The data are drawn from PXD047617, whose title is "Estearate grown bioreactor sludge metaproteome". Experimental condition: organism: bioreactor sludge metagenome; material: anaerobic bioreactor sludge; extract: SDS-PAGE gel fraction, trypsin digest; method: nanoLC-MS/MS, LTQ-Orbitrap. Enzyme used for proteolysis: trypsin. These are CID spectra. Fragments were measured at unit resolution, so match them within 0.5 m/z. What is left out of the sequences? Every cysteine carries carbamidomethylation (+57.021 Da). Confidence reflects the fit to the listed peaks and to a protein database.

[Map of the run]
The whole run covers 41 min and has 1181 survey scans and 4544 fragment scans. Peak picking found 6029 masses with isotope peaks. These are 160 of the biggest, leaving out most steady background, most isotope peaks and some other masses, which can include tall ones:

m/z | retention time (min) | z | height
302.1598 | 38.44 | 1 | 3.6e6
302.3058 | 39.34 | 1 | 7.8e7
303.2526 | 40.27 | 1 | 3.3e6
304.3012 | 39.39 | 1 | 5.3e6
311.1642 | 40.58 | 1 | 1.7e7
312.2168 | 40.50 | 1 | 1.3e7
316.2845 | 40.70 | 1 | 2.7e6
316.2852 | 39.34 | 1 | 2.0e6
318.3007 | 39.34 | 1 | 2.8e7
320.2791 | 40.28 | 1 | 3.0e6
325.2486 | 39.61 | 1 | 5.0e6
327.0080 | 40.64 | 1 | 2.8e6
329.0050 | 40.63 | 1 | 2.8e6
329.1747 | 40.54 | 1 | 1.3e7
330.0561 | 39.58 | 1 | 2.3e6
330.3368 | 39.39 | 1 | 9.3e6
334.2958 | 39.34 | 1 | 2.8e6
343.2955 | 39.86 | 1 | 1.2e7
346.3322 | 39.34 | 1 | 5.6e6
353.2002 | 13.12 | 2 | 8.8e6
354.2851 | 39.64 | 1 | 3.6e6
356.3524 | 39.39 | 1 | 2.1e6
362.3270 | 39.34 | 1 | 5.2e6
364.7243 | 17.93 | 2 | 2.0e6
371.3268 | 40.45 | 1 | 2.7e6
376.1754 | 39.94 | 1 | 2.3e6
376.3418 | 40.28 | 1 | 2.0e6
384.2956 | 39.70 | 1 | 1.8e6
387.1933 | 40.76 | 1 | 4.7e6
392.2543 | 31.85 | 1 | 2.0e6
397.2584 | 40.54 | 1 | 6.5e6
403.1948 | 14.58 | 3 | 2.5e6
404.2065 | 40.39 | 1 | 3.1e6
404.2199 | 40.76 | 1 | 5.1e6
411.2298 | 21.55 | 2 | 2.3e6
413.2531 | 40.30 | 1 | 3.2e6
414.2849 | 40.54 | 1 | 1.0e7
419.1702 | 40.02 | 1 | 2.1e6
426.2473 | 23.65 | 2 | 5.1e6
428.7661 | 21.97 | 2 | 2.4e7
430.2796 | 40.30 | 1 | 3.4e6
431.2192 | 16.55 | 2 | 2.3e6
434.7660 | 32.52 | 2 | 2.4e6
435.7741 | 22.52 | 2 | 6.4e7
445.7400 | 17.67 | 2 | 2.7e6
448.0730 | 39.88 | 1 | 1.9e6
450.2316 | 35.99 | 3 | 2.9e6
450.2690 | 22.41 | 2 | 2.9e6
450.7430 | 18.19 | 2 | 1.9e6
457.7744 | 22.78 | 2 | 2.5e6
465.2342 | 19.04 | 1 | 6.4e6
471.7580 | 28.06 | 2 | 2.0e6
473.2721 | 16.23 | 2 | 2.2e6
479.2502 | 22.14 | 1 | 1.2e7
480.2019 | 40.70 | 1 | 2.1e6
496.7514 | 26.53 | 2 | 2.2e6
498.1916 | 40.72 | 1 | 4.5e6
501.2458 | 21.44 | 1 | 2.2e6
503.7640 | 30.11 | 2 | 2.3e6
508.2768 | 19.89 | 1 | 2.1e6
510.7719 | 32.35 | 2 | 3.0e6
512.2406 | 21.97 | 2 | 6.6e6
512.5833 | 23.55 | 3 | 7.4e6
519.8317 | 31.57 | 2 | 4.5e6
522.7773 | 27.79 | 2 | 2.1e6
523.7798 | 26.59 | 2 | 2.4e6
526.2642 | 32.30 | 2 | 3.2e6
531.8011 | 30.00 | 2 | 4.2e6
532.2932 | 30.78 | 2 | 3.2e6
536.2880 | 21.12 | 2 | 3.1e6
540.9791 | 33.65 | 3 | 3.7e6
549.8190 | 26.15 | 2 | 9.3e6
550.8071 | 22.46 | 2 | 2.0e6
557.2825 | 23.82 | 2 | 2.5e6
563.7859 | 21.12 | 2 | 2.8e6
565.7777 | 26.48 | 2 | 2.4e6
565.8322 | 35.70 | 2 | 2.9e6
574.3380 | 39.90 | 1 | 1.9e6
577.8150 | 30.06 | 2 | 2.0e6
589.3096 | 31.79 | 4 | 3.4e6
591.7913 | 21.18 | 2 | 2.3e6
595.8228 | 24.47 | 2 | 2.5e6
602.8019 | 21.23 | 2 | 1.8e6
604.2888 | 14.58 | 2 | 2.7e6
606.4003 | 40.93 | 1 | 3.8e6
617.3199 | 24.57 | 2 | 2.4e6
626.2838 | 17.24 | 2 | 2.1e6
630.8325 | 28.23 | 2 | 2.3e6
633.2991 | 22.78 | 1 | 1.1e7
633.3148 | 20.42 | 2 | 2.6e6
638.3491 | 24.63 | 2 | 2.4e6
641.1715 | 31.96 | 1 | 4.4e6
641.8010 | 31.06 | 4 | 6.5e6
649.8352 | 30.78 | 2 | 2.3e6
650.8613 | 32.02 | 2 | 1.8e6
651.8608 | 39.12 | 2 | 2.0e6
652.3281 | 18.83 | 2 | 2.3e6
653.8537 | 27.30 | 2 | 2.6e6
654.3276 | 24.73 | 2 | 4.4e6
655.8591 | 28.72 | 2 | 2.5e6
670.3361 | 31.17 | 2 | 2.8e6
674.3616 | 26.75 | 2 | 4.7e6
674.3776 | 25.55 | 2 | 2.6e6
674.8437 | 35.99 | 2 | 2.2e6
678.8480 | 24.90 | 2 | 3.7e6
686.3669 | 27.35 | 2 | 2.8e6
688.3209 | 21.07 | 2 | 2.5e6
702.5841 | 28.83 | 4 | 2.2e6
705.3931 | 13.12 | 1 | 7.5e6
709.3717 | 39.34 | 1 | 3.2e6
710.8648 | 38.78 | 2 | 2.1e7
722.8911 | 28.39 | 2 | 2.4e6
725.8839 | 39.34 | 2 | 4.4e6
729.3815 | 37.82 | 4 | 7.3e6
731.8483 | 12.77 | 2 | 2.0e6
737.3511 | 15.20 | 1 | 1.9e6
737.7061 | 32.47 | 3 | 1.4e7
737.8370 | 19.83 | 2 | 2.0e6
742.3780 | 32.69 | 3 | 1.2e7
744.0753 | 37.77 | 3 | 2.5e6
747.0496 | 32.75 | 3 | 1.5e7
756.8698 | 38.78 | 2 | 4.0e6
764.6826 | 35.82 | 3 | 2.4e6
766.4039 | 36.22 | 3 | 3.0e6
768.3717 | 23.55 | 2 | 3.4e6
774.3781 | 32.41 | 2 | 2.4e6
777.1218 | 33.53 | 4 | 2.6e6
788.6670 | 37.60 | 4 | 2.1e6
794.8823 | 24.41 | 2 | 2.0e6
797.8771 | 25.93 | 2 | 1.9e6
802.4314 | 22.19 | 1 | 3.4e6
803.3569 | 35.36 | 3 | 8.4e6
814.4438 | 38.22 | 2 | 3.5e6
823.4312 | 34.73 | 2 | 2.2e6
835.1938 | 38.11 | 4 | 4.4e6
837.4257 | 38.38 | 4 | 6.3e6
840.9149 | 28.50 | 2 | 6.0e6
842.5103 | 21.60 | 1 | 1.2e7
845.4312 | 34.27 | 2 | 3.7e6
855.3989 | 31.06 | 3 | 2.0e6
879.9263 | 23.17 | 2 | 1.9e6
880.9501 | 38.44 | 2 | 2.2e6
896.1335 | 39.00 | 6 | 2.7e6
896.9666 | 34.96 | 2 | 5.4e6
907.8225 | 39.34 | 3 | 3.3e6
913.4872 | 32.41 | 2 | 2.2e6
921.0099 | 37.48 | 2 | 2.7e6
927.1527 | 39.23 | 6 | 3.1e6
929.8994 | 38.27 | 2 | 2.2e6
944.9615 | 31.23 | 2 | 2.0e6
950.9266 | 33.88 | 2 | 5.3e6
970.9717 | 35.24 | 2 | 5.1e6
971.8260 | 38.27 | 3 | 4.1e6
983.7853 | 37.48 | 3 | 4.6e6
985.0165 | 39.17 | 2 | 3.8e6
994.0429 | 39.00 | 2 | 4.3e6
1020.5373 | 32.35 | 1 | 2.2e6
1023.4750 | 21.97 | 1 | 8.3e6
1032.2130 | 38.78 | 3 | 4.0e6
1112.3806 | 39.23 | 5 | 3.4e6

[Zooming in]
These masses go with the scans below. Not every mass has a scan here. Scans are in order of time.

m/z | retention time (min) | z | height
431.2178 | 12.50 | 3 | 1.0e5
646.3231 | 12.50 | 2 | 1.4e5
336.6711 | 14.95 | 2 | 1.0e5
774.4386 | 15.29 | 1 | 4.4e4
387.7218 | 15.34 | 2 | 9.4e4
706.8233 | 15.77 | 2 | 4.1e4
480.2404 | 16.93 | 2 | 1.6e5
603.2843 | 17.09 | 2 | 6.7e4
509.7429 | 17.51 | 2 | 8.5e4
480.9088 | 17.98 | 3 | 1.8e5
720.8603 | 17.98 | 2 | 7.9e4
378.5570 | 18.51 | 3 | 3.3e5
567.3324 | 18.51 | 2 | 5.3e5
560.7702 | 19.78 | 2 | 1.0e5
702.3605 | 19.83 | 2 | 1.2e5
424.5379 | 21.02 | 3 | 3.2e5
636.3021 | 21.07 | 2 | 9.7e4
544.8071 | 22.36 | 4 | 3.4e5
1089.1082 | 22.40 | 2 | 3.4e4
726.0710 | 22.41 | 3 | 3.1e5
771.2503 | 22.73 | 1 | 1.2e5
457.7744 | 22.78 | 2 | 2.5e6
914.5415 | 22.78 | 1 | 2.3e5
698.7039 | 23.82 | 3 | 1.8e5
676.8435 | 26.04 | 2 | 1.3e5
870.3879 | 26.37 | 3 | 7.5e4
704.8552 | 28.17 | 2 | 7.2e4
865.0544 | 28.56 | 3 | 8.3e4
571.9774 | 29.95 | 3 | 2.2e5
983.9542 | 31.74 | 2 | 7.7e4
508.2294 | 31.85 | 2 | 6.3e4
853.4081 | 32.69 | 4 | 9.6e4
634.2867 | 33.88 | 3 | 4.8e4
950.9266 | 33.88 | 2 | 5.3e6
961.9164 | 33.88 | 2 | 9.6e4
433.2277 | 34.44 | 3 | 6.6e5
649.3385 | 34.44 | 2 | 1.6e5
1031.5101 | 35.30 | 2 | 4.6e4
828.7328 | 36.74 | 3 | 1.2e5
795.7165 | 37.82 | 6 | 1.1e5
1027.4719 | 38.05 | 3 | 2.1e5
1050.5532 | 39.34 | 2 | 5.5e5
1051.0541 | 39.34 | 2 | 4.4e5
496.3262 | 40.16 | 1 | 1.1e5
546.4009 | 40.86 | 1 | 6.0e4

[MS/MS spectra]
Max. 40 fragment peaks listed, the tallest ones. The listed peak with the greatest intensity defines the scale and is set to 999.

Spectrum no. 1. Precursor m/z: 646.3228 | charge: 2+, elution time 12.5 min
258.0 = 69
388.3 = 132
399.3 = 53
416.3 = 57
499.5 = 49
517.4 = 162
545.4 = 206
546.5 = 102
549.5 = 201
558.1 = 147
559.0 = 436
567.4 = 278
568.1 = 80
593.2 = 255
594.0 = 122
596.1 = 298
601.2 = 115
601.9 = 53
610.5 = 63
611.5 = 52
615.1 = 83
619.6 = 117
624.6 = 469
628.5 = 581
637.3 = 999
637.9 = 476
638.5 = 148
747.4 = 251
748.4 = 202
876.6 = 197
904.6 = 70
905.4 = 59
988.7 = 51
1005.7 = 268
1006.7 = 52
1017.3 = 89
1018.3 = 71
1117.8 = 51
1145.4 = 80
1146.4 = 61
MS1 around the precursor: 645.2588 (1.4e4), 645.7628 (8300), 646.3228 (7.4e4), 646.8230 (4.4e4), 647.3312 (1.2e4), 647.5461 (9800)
Peptide: TGQEETEELKK - very high, 99%
Identified fragments:
- 388.3: y3
- 517.4: y4
- 747.4: y6
- 876.6: y7
- 1005.7: y8
- 567.4: y9²⁺
- 596.1: y10²⁺
- 416.3: b4
- 545.4: b5
- 1017.3: b9
- 1145.4: b10
- 499.5: y4-H2O
- 399.3: b4-NH3
- 637.3: prec-H2O²⁺
- 1006.7: y8+i
- 1018.3: b9+i
- 1146.4: b10+i

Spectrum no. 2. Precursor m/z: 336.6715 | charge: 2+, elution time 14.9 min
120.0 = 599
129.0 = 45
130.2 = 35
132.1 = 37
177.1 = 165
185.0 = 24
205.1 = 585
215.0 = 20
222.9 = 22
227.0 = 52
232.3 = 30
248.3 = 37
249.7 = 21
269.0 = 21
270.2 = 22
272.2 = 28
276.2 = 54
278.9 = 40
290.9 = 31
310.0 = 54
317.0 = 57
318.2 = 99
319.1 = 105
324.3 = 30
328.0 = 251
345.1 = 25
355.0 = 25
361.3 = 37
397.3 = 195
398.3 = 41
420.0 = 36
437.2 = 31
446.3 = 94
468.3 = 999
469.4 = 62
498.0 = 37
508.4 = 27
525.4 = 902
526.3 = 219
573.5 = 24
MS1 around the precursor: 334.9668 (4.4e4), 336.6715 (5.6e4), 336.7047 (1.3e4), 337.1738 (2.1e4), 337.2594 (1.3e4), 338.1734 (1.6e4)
Peptide: unassigned

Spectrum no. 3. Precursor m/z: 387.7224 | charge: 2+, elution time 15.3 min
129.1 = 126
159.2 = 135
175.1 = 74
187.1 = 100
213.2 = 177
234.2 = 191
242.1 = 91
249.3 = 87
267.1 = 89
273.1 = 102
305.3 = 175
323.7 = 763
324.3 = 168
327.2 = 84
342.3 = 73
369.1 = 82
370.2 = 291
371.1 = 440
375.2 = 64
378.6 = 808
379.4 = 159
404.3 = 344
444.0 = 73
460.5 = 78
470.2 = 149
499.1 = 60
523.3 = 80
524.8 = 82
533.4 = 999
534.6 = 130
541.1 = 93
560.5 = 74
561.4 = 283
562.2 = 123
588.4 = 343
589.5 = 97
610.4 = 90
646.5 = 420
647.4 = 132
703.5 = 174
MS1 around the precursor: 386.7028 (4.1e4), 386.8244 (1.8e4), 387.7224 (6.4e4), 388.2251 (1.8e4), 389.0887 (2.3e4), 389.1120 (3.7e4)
Peptide: AGLEVASK - very high, 99%
Identified fragments:
- 234.2: y2
- 305.3: y3
- 404.3: y4
- 533.4: y5
- 646.5: y6
- 323.7: y6²⁺
- 703.5: y7
- 129.1: b2
- 242.1: b3
- 371.1: b4
- 470.2: b5
- 523.3: b6-H2O
- 610.4: b7-H2O
- 378.6: prec-H2O²⁺
- 534.6: y5+i
- 647.4: y6+i

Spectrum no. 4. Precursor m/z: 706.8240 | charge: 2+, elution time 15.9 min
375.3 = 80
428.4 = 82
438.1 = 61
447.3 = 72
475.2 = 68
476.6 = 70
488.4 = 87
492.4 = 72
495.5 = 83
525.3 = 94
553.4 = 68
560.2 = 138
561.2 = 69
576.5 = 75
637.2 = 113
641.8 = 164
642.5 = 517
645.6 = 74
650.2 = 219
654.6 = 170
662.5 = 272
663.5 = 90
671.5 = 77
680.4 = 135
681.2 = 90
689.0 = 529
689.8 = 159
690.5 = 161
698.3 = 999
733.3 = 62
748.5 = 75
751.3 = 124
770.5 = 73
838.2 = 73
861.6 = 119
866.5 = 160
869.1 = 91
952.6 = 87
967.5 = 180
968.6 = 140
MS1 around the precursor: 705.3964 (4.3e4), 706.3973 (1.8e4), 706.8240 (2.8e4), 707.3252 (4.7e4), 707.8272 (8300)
Peptide: ADTSATGFSSGQQR - very high, 99%
Identified fragments:
- 488.4: y4
- 866.5: y8
- 967.5: y9
- 671.5: y13²⁺
- 375.3: b4
- 751.3: b8
- 733.3: b8-H2O
- 662.5: y6 or y13-H2O²⁺
- 698.3: prec-H2O²⁺
- 968.6: y9+i

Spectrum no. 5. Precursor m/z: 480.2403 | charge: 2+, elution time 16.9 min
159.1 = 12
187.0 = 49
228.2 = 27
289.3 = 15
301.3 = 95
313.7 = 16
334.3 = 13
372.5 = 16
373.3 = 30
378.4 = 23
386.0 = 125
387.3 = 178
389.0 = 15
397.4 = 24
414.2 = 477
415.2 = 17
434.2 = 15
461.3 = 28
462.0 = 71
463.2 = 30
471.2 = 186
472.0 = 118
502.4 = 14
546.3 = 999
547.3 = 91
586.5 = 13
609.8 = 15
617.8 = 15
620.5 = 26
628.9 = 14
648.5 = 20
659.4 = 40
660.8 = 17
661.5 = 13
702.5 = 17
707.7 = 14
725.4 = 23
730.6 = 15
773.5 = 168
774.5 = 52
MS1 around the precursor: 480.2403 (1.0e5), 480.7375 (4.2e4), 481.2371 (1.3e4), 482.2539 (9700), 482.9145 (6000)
Peptide: SVNIPCNR - high, 95%
Identified fragments:
- 546.3: y4
- 659.4: y5
- 773.5: y6
- 387.3: y6²⁺
- 187.0: b2
- 301.3: b3
- 414.2: b4
- 397.4: b4-NH3
- 471.2: prec-H2O²⁺
- 415.2: b4+i
- 547.3: y4+i
- 774.5: y6+i

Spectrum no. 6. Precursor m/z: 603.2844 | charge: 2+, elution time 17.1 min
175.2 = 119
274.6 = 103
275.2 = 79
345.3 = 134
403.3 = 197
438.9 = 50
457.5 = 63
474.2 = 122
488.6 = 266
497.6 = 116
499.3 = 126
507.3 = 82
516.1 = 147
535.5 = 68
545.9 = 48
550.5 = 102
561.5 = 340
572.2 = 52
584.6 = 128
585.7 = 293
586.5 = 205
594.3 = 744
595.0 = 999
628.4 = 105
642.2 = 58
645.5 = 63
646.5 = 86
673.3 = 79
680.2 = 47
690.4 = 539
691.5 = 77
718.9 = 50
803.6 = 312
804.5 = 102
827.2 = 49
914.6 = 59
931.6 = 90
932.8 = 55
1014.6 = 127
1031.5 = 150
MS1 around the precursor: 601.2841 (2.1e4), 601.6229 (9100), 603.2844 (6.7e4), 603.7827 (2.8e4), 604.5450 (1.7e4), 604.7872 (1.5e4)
Peptide: CNQIESEAVR - very high, 99%
Identified fragments:
- 175.2: y1
- 345.3: y3
- 474.2: y4
- 561.5: y5
- 690.4: y6
- 803.6: y7
- 931.6: y8
- 275.2: b2
- 403.3: b3
- 516.1: b4
- 645.5: b5
- 1031.5: b9
- 673.3: y6-NH3
- 499.3: b4-NH3
- 628.4: b5-NH3
- 1014.6: b9-NH3
- 594.3: prec-H2O²⁺
- 691.5: y6+i
- 804.5: y7+i

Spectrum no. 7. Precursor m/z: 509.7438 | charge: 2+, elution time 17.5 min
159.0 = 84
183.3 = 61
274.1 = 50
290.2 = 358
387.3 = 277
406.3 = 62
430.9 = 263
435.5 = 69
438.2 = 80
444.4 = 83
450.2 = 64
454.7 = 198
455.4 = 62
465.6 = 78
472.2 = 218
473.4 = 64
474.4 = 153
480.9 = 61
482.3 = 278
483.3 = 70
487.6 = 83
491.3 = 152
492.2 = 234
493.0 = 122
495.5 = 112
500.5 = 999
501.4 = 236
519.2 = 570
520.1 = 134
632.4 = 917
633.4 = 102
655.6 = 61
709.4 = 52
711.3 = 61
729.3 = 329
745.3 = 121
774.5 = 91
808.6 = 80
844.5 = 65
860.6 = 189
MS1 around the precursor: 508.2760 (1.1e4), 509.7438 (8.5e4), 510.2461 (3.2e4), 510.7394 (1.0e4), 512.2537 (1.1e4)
Peptide: ASDLINDDR - very high, 99%
Identified fragments:
- 290.2: y2
- 519.2: y4
- 632.4: y5
- 745.3: y6
- 860.6: y7
- 430.9: y7²⁺
- 474.4: y8²⁺
- 159.0: b2
- 274.1: b3
- 387.3: b4
- 729.3: b7
- 844.5: b8
- 482.3: b5-H2O
- 711.3: b7-H2O
- 483.3: b5-H2O+i
- 520.1: y4+i
- 633.4: y5+i

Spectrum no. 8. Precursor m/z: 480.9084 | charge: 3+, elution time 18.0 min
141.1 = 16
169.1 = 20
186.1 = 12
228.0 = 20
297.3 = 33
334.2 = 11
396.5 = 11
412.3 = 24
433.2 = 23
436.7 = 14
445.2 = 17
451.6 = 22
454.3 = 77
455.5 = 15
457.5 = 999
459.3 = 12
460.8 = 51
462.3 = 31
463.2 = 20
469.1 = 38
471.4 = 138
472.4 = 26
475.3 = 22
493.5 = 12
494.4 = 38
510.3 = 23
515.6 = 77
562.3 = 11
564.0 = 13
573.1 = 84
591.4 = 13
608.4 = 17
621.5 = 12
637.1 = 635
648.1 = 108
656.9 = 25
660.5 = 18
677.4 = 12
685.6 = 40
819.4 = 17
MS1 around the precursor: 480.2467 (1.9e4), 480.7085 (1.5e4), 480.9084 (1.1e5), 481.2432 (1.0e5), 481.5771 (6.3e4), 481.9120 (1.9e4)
Peptide: APGADYSSTHPPLK - very high, 99%
Identified fragments:
- 454.3: y4
- 228.0: y4²⁺
- 515.6: y9²⁺
- 573.1: y10²⁺
- 637.1: y12²⁺
- 685.6: y13²⁺
- 457.5: y13³⁺
- 297.3: b4
- 412.3: b5
- 494.4: b10²⁺
- 648.1: b13²⁺
- 475.3: prec-H2O³⁺
- 455.5: y4+i

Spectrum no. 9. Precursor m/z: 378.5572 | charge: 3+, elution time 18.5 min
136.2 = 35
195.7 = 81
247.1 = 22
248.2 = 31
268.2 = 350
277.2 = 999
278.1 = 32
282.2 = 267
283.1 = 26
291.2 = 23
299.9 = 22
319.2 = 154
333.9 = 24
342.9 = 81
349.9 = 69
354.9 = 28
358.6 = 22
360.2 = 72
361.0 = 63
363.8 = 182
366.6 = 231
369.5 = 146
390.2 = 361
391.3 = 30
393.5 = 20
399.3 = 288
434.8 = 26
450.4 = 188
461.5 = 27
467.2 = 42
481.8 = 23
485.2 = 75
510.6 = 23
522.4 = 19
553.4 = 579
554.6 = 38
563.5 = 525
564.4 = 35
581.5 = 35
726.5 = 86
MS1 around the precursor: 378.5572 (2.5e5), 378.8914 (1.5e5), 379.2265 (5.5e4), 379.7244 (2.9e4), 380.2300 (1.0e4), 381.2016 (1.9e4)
Peptide: EKPLIYAATK - very high, 99%
Identified fragments:
- 248.2: y2
- 319.2: y3
- 390.2: y4
- 195.7: y4²⁺
- 553.4: y5
- 277.2: y5²⁺
- 333.9: y6²⁺
- 581.5: b5
- 291.2: b5²⁺
- 268.2: y5-H2O²⁺
- 450.4: b4-H2O
- 563.5: b5-H2O
- 282.2: b5-H2O²⁺
- 726.5: b6-H2O
- 363.8: b6-H2O²⁺
- 399.3: b7-H2O²⁺
- 136.2: immonium Y
- 391.3: y4+i

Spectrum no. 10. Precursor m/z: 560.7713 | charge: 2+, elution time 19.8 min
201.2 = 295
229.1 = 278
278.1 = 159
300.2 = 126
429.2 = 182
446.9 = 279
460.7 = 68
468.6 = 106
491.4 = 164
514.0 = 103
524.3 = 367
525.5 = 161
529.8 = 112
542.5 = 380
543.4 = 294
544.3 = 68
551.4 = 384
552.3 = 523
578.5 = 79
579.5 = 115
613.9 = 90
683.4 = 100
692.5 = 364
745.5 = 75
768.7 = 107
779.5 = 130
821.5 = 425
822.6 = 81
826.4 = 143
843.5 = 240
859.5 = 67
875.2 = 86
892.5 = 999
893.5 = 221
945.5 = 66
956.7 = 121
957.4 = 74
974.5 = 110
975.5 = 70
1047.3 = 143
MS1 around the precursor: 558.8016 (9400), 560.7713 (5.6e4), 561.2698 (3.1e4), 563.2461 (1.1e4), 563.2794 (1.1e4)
Peptide: DLAENSNVMK - very high, 99%
Identified fragments:
- 278.1: y2
- 491.4: y4
- 578.5: y5
- 692.5: y6
- 821.5: y7
- 892.5: y8
- 446.9: y8²⁺
- 229.1: b2
- 300.2: b3
- 429.2: b4
- 843.5: b8
- 974.5: b9
- 826.4: b8-NH3
- 957.4: b9-NH3
- 201.2: a2
- 551.4: prec-H2O²⁺
- 822.6: y7+i
- 893.5: y8+i
- 975.5: b9+i

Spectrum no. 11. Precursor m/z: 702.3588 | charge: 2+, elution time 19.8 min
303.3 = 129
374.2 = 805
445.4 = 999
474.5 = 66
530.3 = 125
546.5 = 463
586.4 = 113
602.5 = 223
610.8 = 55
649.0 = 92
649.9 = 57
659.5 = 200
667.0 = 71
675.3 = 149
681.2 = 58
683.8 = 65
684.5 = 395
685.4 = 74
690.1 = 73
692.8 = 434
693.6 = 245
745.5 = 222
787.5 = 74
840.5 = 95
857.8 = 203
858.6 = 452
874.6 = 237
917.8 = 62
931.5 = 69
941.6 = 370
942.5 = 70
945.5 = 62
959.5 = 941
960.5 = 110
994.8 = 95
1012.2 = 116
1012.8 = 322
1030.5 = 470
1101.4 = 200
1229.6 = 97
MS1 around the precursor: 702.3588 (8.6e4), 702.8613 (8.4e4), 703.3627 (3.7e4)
Peptide: TVEEASQLTAAQR - very high, 99%
Identified fragments:
- 303.3: y2
- 374.2: y3
- 445.4: y4
- 546.5: y5
- 659.5: y6
- 787.5: y7
- 874.6: y8
- 945.5: y9
- 602.5: y11²⁺
- 530.3: b5
- 745.5: b7
- 858.6: b8
- 959.5: b9
- 1030.5: b10
- 1101.4: b11
- 1229.6: b12
- 840.5: b8-H2O
- 941.6: b9-H2O
- 931.5: a9
- 960.5: b9+i

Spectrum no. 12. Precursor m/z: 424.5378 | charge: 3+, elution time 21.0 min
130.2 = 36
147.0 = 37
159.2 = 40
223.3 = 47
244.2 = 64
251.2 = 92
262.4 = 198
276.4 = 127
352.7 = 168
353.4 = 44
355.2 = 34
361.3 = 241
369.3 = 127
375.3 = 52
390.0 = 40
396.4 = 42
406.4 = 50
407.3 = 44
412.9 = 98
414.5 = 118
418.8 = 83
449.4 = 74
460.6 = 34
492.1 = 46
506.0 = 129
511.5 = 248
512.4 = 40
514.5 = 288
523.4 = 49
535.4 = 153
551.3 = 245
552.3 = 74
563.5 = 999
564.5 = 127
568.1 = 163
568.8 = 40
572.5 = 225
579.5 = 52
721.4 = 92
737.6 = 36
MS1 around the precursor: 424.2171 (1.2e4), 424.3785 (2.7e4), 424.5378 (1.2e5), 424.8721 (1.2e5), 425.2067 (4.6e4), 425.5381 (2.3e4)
Peptide: HLYHWCLDK - very high, 98%
Identified fragments:
- 147.0: y1
- 262.4: y2
- 375.3: y3
- 535.4: y4
- 721.4: y5
- 361.3: y5²⁺
- 511.5: y7²⁺
- 568.1: y8²⁺
- 251.2: b2
- 551.3: b4
- 276.4: b4²⁺
- 737.6: b5
- 369.3: b5²⁺
- 449.4: b6²⁺
- 506.0: b7²⁺
- 563.5: b8²⁺
- 130.2: y1-NH3
- 244.2: y2-H2O
- 396.4: b3-H2O
- 223.3: a2
- 418.8: prec-H2O³⁺
- 159.2: immonium W
- 552.3: b4+i

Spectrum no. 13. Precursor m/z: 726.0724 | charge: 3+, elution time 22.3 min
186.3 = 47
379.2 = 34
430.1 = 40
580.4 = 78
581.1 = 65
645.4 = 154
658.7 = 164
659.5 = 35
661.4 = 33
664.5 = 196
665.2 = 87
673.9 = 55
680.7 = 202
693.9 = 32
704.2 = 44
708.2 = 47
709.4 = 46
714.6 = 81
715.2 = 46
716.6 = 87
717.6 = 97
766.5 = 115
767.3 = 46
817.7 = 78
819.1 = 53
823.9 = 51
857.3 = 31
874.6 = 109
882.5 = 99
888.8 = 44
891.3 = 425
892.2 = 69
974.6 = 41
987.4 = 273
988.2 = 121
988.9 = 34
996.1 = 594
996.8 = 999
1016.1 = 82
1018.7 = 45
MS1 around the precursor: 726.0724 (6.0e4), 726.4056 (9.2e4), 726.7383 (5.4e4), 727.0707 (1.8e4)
Peptide: GKPLPLKPNVDEATANTPSVK - high, 90%
Identified fragments:
- 645.4: y6
- 716.6: y7
- 817.7: y8
- 888.8: y9
- 891.3: y17²⁺
- 996.1: y19²⁺
- 186.3: b2
- 580.4: b11²⁺
- 680.7: b13²⁺
- 766.5: b15²⁺
- 823.9: b16²⁺
- 987.4: y19-H2O²⁺
- 658.7: y19-H2O³⁺
- 717.6: b7-NH3
- 664.5: y13-H2O²⁺ or y19³⁺

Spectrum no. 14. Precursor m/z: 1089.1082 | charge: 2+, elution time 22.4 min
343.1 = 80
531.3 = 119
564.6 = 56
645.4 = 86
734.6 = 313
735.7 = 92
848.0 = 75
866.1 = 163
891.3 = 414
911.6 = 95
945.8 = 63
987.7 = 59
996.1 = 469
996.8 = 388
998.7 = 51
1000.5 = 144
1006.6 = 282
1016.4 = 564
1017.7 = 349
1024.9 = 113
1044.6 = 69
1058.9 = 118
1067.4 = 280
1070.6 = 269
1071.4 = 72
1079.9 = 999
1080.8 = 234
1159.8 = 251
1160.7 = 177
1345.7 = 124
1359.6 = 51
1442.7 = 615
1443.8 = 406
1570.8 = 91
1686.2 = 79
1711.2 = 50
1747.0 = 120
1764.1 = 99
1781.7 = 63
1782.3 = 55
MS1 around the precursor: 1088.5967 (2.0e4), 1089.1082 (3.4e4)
Peptide: GKPLPLKPNVDEATANTPSVK selected as M+1 - very high, 99%
Identified fragments:
- 531.3: y5
- 645.4: y6
- 1017.7: y10
- 1345.7: y13
- 1442.7: y14
- 1570.8: y15
- 891.3: y17²⁺
- 996.1: y19²⁺
- 734.6: b7
- 945.8: b9
- 1044.6: b10
- 1159.8: b11
- 1359.6: b13
- 1747.0: b17
- 1000.5: y10-NH3
- 1764.1: y17-NH3
- 1079.9: prec-H2O²⁺
- 735.7: b7+i
- 1160.7: b11+i
- 1443.8: y14+i

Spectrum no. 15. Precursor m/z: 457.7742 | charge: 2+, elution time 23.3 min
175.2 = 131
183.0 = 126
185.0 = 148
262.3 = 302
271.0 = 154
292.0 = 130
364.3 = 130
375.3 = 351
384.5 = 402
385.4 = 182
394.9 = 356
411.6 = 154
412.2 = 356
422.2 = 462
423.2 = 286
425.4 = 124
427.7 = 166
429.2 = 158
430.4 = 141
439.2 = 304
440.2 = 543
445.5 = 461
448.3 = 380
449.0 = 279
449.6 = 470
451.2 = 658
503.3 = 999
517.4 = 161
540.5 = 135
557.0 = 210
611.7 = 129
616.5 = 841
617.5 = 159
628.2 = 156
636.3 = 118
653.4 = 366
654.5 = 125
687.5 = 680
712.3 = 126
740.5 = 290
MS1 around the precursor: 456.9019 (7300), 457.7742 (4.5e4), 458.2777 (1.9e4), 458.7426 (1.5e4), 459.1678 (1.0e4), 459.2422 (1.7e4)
Peptide: AGVAIQLSR - very high, 99%
Identified fragments:
- 175.2: y1
- 262.3: y2
- 375.3: y3
- 503.3: y4
- 616.5: y5
- 687.5: y6
- 422.2: y8²⁺
- 412.2: b5
- 540.5: b6
- 653.4: b7
- 740.5: b8
- 448.3: prec-H2O²⁺
- 617.5: y5+i
- 654.5: b7+i

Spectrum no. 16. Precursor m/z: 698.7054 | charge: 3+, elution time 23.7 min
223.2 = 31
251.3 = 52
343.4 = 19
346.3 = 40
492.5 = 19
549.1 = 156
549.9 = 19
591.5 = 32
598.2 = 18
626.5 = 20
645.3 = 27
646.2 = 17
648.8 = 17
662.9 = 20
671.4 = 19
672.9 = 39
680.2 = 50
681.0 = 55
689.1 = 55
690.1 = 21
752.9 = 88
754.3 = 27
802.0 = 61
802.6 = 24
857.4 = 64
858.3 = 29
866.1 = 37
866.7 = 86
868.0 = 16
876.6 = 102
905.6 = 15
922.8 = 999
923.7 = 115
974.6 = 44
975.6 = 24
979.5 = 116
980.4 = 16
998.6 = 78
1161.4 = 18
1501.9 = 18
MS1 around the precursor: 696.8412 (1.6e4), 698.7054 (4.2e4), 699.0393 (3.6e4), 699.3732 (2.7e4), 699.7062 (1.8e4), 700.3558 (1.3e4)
Peptide: HIIQVYEDTGGVRPGEPVK - very high, 99%
Identified fragments:
- 626.5: y6
- 549.1: y11²⁺
- 752.9: y14²⁺
- 802.0: y15²⁺
- 866.1: y16²⁺
- 922.8: y17²⁺
- 251.3: b2
- 591.5: b5
- 754.3: b6
- 998.6: b8
- 876.6: b16²⁺
- 974.6: b18²⁺
- 346.3: b3-H2O
- 223.2: a2

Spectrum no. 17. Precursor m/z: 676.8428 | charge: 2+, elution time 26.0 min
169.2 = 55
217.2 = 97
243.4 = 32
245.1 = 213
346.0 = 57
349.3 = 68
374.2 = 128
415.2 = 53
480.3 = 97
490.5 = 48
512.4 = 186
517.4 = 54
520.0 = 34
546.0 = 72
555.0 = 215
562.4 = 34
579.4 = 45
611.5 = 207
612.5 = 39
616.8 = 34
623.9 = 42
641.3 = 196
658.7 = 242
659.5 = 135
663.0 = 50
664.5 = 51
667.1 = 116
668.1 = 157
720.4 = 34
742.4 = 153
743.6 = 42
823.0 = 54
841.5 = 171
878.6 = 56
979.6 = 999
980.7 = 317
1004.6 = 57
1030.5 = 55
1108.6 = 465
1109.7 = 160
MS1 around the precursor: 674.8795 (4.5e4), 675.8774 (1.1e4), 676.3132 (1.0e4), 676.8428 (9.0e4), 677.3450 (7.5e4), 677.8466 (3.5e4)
Peptide: LMEPDGVVYTTK - high, 90%
Identified fragments:
- 349.3: y3
- 512.4: y4
- 611.5: y5
- 979.6: y9
- 490.5: y9²⁺
- 1108.6: y10
- 555.0: y10²⁺
- 245.1: b2
- 374.2: b3
- 742.4: b7
- 841.5: b8
- 1004.6: b9
- 546.0: y10-H2O²⁺
- 217.2: a2
- 668.1: prec-H2O²⁺
- 612.5: y5+i
- 743.6: b7+i
- 980.7: y9+i
- 1109.7: y10+i

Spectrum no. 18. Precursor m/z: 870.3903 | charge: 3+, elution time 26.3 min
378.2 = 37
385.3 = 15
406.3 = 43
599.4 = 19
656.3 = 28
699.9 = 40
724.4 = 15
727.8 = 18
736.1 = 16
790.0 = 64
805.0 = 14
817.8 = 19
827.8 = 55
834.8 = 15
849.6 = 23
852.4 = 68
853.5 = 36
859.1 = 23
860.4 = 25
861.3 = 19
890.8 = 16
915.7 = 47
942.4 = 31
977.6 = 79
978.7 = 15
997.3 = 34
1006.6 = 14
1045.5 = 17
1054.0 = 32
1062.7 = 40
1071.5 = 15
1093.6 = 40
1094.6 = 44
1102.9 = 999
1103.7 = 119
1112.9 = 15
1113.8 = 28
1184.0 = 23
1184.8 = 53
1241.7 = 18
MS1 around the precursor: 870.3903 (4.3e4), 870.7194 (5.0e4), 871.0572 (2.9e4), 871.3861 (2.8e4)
Peptide: GANYPNYAM(ox)NVGHQGEYAGITSAAH - high, 95%
Identified fragments:
- 656.3: y7
- 699.9: y14²⁺
- 915.7: y18²⁺
- 1102.9: y21²⁺
- 1184.0: y22²⁺
- 827.8: y23³⁺
- 406.3: b4
- 860.4: b16²⁺
- 977.6: b18²⁺
- 1062.7: b20²⁺
- 1093.6: y21-H2O²⁺
- 378.2: a4

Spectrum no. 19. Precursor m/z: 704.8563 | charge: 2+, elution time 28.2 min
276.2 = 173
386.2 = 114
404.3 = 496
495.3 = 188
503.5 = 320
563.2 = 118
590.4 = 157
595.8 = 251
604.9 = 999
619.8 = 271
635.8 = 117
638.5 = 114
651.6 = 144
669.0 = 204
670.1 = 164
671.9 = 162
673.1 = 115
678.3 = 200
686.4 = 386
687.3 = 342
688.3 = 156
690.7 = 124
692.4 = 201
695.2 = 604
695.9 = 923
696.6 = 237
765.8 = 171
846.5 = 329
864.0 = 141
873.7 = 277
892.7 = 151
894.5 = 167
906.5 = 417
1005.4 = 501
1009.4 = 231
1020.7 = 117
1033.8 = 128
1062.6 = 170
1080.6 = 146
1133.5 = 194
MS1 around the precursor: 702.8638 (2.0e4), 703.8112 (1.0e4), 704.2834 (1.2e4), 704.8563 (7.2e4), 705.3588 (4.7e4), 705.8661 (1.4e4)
Peptide: SIQAYDDLVQTR - very high, 99%
Identified fragments:
- 276.2: y2
- 404.3: y3
- 503.5: y4
- 846.5: y7
- 1009.4: y8
- 1080.6: y9
- 604.9: y10²⁺
- 563.2: b5
- 678.3: b6
- 906.5: b8
- 1005.4: b9
- 1133.5: b10
- 386.2: y3-H2O
- 1062.6: y9-H2O
- 695.9: prec-H2O²⁺

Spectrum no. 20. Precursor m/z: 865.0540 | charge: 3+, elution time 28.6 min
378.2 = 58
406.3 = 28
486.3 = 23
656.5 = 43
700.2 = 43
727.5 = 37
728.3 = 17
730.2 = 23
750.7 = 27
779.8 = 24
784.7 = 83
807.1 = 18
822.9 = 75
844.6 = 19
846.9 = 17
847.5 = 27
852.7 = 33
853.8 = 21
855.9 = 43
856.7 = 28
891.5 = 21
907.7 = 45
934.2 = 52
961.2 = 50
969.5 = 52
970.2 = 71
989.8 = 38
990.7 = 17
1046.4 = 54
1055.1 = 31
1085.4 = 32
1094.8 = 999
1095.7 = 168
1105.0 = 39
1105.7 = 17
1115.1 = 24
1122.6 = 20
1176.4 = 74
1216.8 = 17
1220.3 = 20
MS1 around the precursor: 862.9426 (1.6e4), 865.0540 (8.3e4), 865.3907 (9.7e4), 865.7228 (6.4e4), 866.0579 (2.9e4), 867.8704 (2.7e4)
Against scan 18, the neutral mass is about 16.01 Da lighter. Recurring here: that scan's b4, y7 and y14²⁺. Moved by the same mass, divided by the ion's charge: scan 18's b16²⁺ to 852.7, b18²⁺ to 969.5, y18²⁺ to 907.7, y21²⁺ to 1094.8, y22²⁺ to 1176.4.
Peptide: GANYPNYAMNVGHQGEYAGITSAAH - high, 90%
Identified fragments:
- 656.5: y7
- 727.5: y8
- 700.2: y14²⁺
- 907.7: y18²⁺
- 1094.8: y21²⁺
- 1176.4: y22²⁺
- 784.7: y22³⁺
- 406.3: b4
- 852.7: b16²⁺
- 934.2: b17²⁺
- 969.5: b18²⁺
- 1105.0: b21²⁺
- 728.3: y8+i

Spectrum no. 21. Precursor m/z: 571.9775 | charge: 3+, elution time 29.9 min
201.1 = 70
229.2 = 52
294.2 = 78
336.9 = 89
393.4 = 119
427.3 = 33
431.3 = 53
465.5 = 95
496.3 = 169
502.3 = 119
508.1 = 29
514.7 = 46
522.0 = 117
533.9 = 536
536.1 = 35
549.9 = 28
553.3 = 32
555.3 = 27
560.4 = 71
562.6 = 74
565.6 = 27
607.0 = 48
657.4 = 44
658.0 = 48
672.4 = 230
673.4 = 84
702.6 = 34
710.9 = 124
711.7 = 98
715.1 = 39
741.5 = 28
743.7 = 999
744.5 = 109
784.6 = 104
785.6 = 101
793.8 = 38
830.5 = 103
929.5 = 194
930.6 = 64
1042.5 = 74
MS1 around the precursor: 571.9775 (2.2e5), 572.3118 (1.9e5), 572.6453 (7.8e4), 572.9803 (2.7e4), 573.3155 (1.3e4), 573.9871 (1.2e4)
Peptide: DIGDSKDVVIVAAHFK - very high, 99%
Identified fragments:
- 294.2: y2
- 431.3: y3
- 502.3: y4
- 672.4: y6
- 336.9: y6²⁺
- 393.4: y7²⁺
- 549.9: y10²⁺
- 657.4: y12²⁺
- 715.1: y13²⁺
- 743.7: y14²⁺
- 496.3: y14³⁺
- 533.9: y15³⁺
- 229.2: b2
- 830.5: b8
- 929.5: b9
- 465.5: b9²⁺
- 1042.5: b10
- 522.0: b10²⁺
- 607.0: b12²⁺
- 710.9: b14²⁺
- 784.6: b15²⁺
- 555.3: y5-H2O
- 673.4: y6+i
- 930.6: b9+i

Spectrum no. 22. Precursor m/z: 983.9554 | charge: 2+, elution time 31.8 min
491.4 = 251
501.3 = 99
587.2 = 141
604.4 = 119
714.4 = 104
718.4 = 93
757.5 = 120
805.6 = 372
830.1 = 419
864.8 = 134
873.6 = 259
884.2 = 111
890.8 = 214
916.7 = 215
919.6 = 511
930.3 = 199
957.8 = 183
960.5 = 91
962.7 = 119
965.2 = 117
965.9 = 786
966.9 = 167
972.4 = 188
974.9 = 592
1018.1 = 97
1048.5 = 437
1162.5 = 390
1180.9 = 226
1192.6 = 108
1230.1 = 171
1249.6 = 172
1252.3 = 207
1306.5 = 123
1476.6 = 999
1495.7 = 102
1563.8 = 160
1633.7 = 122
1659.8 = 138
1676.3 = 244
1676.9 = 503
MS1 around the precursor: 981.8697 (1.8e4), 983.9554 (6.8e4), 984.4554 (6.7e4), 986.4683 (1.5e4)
Peptide: DADVADKDFANSGGLSISGQ - very high, 99%
Identified fragments:
- 491.4: y5
- 604.4: y6
- 718.4: y8
- 805.6: y9
- 919.6: y10
- 1495.7: y15
- 890.8: y18²⁺
- 587.2: b6
- 1048.5: b10
- 1162.5: b11
- 1249.6: b12
- 1306.5: b13
- 1476.6: b15
- 1563.8: b16
- 1676.9: b17
- 960.5: b9-NH3
- 1659.8: b17-NH3
- 830.1: b8 or b17-H2O²⁺
- 974.9: prec-H2O²⁺

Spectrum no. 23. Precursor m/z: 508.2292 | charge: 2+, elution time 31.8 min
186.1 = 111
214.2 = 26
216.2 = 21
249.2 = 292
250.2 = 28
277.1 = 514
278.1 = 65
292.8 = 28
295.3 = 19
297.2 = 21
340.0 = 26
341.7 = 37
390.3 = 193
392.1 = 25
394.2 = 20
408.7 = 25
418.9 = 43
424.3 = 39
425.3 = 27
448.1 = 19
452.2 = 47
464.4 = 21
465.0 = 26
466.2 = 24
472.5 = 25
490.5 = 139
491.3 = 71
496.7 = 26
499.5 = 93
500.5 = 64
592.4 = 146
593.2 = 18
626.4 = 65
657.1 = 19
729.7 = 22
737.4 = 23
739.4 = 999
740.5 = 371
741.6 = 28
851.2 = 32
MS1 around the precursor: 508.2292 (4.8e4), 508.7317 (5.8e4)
Peptide: FEFSDWGK - moderate, 80%; or something unlisted - very low, 20%
Identified fragments:
- 390.3: y3
- 592.4: y5
- 739.4: y6
- 277.1: b2
- 424.3: b3
- 626.4: b5
- 186.1: y2-H2O
- 249.2: a2
- 499.5: prec-H2O²⁺
- 593.2: y5+i
- 740.5: y6+i

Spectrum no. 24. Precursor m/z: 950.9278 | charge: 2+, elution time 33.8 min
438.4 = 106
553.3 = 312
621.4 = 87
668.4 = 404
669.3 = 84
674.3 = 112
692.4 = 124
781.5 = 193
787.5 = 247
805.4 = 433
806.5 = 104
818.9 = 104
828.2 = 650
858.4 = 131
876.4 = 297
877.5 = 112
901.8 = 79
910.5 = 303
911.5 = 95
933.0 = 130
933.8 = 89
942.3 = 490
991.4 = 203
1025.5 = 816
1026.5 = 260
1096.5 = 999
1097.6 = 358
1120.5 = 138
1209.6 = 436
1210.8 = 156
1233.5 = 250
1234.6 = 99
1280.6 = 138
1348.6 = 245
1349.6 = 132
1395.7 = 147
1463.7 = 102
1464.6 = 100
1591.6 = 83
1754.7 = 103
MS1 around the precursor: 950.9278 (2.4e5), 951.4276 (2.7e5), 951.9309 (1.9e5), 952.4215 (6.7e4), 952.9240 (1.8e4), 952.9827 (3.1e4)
Peptide: VFSGDDALADEIDDQYK - very high, 99%
Identified fragments:
- 438.4: y3
- 553.3: y4
- 668.4: y5
- 781.5: y6
- 910.5: y7
- 1025.5: y8
- 1096.5: y9
- 1209.6: y10
- 1280.6: y11
- 1395.7: y12
- 828.2: y15²⁺
- 901.8: y16²⁺
- 621.4: b6
- 692.4: b7
- 805.4: b8
- 876.4: b9
- 991.4: b10
- 1120.5: b11
- 1233.5: b12
- 1348.6: b13
- 1463.7: b14
- 1591.6: b15
- 1754.7: b16
- 818.9: y15-H2O²⁺
- 674.3: b7-H2O
- 858.4: b9-H2O
- 942.3: prec-H2O²⁺
- 669.3: y5+i
- 806.5: b8+i
- 877.5: b9+i
- 911.5: y7+i
- 1026.5: y8+i
- 1097.6: y9+i
- 1210.8: y10+i
- 1234.6: b12+i
- 1349.6: b13+i
- 1464.6: b14+i

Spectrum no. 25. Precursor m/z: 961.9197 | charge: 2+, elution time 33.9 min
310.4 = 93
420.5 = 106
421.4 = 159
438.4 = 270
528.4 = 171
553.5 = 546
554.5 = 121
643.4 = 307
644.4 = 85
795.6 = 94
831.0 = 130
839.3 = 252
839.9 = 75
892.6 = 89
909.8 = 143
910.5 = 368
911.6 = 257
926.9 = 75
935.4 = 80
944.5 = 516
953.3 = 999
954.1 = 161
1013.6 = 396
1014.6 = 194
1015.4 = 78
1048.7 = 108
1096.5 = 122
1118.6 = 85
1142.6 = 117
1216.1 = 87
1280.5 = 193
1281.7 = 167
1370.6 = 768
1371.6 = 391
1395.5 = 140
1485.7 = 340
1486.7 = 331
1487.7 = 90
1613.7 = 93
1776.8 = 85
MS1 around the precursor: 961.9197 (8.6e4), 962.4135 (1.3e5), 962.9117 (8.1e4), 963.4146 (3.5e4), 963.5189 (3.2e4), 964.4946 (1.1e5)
Relative to scan 24, this peptide measures about 21.98 Da heavier. Recurring here: scan 24's y3, y4, y7, y9, y11 and y12. Shifted by that mass: that scan's b6 to 643.4, b10 to 1013.6, b11 to 1142.6, b13 to 1370.6, b14 to 1485.7.
Peptide: VFSGDDALADEIDDQYK with a sodium ion in place of a proton (+21.982 Da); the site is not settled - high, 90%
Identified fragments:
- 310.4: y2
- 438.4: y3
- 553.5: y4
- 910.5: y7
- 1096.5: y9
- 1280.5: y11
- 1395.5: y12
- 795.6: y14²⁺
- 839.3: y15²⁺
- 528.4: b5
- 643.4: b6
- 1013.6: b10
- 1142.6: b11
- 1370.6: b13
- 1485.7: b14
- 1613.7: b15
- 1776.8: b16
- 420.5: y3-H2O
- 421.4: y3-NH3
- 892.6: y7-H2O
- 953.3: prec-H2O²⁺
- 554.5: y4+i
- 644.4: b6+i
- 911.6: y7+i
- 1014.6: b10+i
- 1371.6: b13+i
- 1486.7: b14+i

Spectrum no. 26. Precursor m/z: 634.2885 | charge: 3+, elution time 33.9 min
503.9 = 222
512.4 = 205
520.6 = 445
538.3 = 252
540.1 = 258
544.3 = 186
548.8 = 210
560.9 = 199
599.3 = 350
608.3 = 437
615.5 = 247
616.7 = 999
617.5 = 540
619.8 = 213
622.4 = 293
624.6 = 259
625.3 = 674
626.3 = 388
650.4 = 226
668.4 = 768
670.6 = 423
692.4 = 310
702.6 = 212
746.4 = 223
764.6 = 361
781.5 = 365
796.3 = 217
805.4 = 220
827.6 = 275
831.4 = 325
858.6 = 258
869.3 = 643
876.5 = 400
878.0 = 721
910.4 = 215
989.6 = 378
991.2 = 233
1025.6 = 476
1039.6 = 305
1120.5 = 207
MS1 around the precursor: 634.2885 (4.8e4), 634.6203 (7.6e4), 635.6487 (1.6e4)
The same neutral mass as scan 24, in a different charge state and at about the same time. Recurring here: that scan's b7, b8, b9, b11, y5, y6, y7 and y8.
Peptide: VFSGDDALADEIDDQYK - high, 90%
Identified fragments:
- 668.4: y5
- 781.5: y6
- 910.4: y7
- 1025.6: y8
- 548.8: y9²⁺
- 692.4: b7
- 805.4: b8
- 876.5: b9
- 1120.5: b11
- 560.9: b11²⁺
- 617.5: b12²⁺
- 796.3: b15²⁺
- 878.0: b16²⁺
- 650.4: y5-H2O
- 540.1: y9-H2O²⁺

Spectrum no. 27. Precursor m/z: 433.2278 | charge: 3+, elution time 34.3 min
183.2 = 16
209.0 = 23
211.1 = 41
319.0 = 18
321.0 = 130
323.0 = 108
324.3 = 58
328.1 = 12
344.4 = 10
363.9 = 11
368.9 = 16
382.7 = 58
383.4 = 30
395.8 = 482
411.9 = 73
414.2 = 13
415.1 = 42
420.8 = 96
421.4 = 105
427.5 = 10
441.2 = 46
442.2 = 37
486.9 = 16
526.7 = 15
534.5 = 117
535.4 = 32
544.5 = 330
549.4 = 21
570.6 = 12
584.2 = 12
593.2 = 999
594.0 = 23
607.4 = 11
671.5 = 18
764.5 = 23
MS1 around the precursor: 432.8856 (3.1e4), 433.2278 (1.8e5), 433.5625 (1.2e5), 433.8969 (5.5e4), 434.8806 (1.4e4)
Peptide: LPDDWHLFVR - very high, 99%
Identified fragments:
- 421.4: y3
- 534.5: y4
- 671.5: y5
- 544.5: y8²⁺
- 593.2: y9²⁺
- 395.8: y9³⁺
- 441.2: b4
- 764.5: b6
- 382.7: b6²⁺
- 535.4: y4+i

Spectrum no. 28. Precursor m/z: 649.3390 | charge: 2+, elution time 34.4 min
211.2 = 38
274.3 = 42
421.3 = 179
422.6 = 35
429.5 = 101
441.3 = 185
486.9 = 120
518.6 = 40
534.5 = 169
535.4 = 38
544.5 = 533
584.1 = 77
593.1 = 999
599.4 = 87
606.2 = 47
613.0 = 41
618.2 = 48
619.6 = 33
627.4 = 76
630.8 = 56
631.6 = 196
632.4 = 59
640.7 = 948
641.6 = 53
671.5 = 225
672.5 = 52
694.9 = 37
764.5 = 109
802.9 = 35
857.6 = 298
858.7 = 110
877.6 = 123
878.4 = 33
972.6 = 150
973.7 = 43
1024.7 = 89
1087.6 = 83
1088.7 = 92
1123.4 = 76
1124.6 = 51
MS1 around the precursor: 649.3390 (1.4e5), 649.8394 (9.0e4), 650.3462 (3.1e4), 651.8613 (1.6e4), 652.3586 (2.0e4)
The same neutral mass as scan 27, in a different charge state and at about the same time. The peaks in common include scan 27's b4, b6, y3, y4, y5, y8²⁺ and y9²⁺.
Peptide: LPDDWHLFVR - very high, 99%
Identified fragments:
- 274.3: y2
- 421.3: y3
- 534.5: y4
- 671.5: y5
- 857.6: y6
- 429.5: y6²⁺
- 972.6: y7
- 486.9: y7²⁺
- 1087.6: y8
- 544.5: y8²⁺
- 593.1: y9²⁺
- 211.2: b2
- 441.3: b4
- 627.4: b5
- 764.5: b6
- 877.6: b7
- 1024.7: b8
- 599.4: a5
- 640.7: prec-H2O²⁺
- 535.4: y4+i
- 672.5: y5+i
- 858.7: y6+i
- 878.4: b7+i
- 973.7: y7+i

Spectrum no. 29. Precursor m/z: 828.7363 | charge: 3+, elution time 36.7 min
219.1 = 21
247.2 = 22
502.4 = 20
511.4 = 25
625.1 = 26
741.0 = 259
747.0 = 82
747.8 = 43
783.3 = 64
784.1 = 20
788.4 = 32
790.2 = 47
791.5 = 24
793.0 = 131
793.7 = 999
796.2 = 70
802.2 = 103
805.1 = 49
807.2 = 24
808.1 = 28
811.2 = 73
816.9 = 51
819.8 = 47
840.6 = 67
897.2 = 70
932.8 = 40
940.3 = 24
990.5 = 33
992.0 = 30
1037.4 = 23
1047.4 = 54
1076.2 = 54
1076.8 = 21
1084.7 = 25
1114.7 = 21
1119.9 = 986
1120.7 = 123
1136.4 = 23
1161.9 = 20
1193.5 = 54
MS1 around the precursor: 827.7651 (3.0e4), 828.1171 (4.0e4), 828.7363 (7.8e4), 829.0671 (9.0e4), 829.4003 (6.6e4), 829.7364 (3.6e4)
Peptide: VFSGDDALADEIDDQYKIDINK - high, 90%
Identified fragments:
- 511.4: y8²⁺
- 1136.4: y9
- 805.1: y13²⁺
- 840.6: y14²⁺
- 897.2: y15²⁺
- 1076.2: y19²⁺
- 1119.9: y20²⁺
- 747.0: y20³⁺
- 247.2: b2
- 741.0: y20-H2O³⁺
- 219.1: a2

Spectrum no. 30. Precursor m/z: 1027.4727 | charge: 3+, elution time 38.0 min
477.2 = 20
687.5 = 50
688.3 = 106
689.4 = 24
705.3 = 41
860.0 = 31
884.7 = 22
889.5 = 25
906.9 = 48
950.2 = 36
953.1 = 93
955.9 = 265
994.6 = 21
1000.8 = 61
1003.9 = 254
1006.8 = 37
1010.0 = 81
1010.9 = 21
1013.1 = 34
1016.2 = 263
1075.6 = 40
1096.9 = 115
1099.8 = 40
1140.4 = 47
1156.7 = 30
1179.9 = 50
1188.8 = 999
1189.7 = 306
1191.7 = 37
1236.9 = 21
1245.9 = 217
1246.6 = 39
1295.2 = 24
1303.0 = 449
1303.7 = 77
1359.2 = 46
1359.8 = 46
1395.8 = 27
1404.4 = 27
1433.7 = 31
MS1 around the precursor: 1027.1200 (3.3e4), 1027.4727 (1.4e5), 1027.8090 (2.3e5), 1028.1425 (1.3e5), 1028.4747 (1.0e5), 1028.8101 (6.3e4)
Peptide: TDFINNPSWTWM(ox)TTEQDIGSHSIEVR - high, 85%; or something unlisted - very low, 15%
Identified fragments:
- 860.0: y15²⁺
- 953.1: y16²⁺
- 1003.9: y17²⁺
- 1096.9: y18²⁺
- 1188.8: y20²⁺
- 1245.9: y21²⁺
- 1303.0: y22²⁺
- 1359.2: y23²⁺
- 955.9: y24³⁺
- 477.2: b4
- 705.3: b6
- 889.5: b8
- 1075.6: b9
- 1404.4: b24²⁺
- 994.6: y17-H2O²⁺
- 688.3: b6-NH3
- 689.4: b6-NH3+i

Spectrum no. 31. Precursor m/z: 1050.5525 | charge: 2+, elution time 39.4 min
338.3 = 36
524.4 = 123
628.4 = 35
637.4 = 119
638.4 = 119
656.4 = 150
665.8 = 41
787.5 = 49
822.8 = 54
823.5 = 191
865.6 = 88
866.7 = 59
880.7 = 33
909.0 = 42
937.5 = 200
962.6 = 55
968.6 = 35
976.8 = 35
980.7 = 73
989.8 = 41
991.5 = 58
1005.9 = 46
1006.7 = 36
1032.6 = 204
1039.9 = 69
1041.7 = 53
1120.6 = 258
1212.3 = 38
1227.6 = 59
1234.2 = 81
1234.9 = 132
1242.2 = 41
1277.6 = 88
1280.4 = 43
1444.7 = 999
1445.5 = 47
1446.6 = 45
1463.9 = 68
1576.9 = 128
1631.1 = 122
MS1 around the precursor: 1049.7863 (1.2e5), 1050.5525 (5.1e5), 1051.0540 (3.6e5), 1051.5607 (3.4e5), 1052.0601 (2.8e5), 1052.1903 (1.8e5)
Peptide: LLGSVGEPINPEAWIWYR - very high, 99%
Identified fragments:
- 338.3: y2
- 524.4: y3
- 637.4: y4
- 823.5: y5
- 1120.6: y8
- 1234.9: y9
- 1444.7: y11
- 787.5: y12²⁺
- 1631.1: y13
- 865.6: y14²⁺
- 909.0: y15²⁺
- 937.5: y16²⁺
- 656.4: b7
- 980.7: b10
- 1277.6: b13
- 1463.9: b14
- 1576.9: b15
- 638.4: b7-H2O
- 962.6: b10-H2O
- 628.4: a7
- 1041.7: prec-H2O²⁺
- 1445.5: y11+i

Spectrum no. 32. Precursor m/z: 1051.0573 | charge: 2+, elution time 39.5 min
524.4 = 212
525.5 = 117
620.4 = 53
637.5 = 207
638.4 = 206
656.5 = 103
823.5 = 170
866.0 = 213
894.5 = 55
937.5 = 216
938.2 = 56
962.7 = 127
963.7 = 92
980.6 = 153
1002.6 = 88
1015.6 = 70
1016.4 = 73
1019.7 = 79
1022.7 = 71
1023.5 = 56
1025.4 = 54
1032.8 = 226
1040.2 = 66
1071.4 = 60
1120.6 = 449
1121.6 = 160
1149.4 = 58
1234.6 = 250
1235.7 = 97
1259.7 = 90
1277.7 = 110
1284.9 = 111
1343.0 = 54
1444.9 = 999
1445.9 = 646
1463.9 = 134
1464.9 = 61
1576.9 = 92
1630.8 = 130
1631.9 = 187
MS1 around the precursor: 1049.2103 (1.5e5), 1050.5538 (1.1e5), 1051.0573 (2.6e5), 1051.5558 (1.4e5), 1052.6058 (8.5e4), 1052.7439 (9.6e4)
Peptide: LLGSVGEPINPEAWIWYR selected as M+1 - high, 90%
Identified fragments:
- 524.4: y3
- 637.5: y4
- 823.5: y5
- 894.5: y6
- 1120.6: y8
- 1234.6: y9
- 1444.9: y11
- 1630.8: y13
- 937.5: y16²⁺
- 656.5: b7
- 980.6: b10
- 1277.7: b13
- 1463.9: b14
- 1576.9: b15
- 620.4: y4-NH3
- 962.7: b10-H2O
- 1259.7: b13-H2O
- 1121.6: y8+i
- 1235.7: y9+i
- 1445.9: y11+i
- 1464.9: b14+i

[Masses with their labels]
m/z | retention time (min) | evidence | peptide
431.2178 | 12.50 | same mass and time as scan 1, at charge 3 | TGQEETEELKK
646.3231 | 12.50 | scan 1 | TGQEETEELKK
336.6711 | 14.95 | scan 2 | unknown
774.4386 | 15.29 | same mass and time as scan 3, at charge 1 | AGLEVASK
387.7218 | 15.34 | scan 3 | AGLEVASK
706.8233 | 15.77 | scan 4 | ADTSATGFSSGQQR
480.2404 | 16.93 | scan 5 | SVNIPCNR
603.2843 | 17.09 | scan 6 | CNQIESEAVR
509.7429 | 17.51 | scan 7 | ASDLINDDR
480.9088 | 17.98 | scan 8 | APGADYSSTHPPLK
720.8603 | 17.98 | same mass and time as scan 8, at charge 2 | APGADYSSTHPPLK
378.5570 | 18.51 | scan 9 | EKPLIYAATK
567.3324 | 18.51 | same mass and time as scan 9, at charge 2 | EKPLIYAATK
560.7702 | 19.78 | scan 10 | DLAENSNVMK
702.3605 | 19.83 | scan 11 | TVEEASQLTAAQR
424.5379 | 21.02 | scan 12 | HLYHWCLDK
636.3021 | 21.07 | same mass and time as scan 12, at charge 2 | HLYHWCLDK
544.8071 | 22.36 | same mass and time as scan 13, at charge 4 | GKPLPLKPNVDEATANTPSVK
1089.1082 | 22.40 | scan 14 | GKPLPLKPNVDEATANTPSVK selected as M+1
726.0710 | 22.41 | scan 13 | GKPLPLKPNVDEATANTPSVK
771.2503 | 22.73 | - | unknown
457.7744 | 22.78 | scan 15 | AGVAIQLSR
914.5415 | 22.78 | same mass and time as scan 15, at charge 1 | AGVAIQLSR
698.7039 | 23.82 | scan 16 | HIIQVYEDTGGVRPGEPVK
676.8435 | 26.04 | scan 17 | LMEPDGVVYTTK
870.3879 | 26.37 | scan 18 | GANYPNYAM(ox)NVGHQGEYAGITSAAH
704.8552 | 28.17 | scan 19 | SIQAYDDLVQTR
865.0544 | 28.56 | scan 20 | GANYPNYAMNVGHQGEYAGITSAAH
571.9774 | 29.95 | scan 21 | DIGDSKDVVIVAAHFK
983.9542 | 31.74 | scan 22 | DADVADKDFANSGGLSISGQ
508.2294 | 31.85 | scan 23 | FEFSDWGK (uncertain)
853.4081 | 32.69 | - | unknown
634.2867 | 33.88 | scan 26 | VFSGDDALADEIDDQYK
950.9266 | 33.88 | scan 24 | VFSGDDALADEIDDQYK
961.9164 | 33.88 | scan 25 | VFSGDDALADEIDDQYK plus a sodium ion in place of a proton (+21.982 Da), site not determined
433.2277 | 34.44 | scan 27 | LPDDWHLFVR
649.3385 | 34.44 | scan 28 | LPDDWHLFVR
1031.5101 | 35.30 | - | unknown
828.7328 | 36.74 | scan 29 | VFSGDDALADEIDDQYKIDINK
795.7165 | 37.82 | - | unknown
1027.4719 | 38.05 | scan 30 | TDFINNPSWTWM(ox)TTEQDIGSHSIEVR
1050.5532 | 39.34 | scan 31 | LLGSVGEPINPEAWIWYR
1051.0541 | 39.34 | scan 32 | LLGSVGEPINPEAWIWYR selected as M+1
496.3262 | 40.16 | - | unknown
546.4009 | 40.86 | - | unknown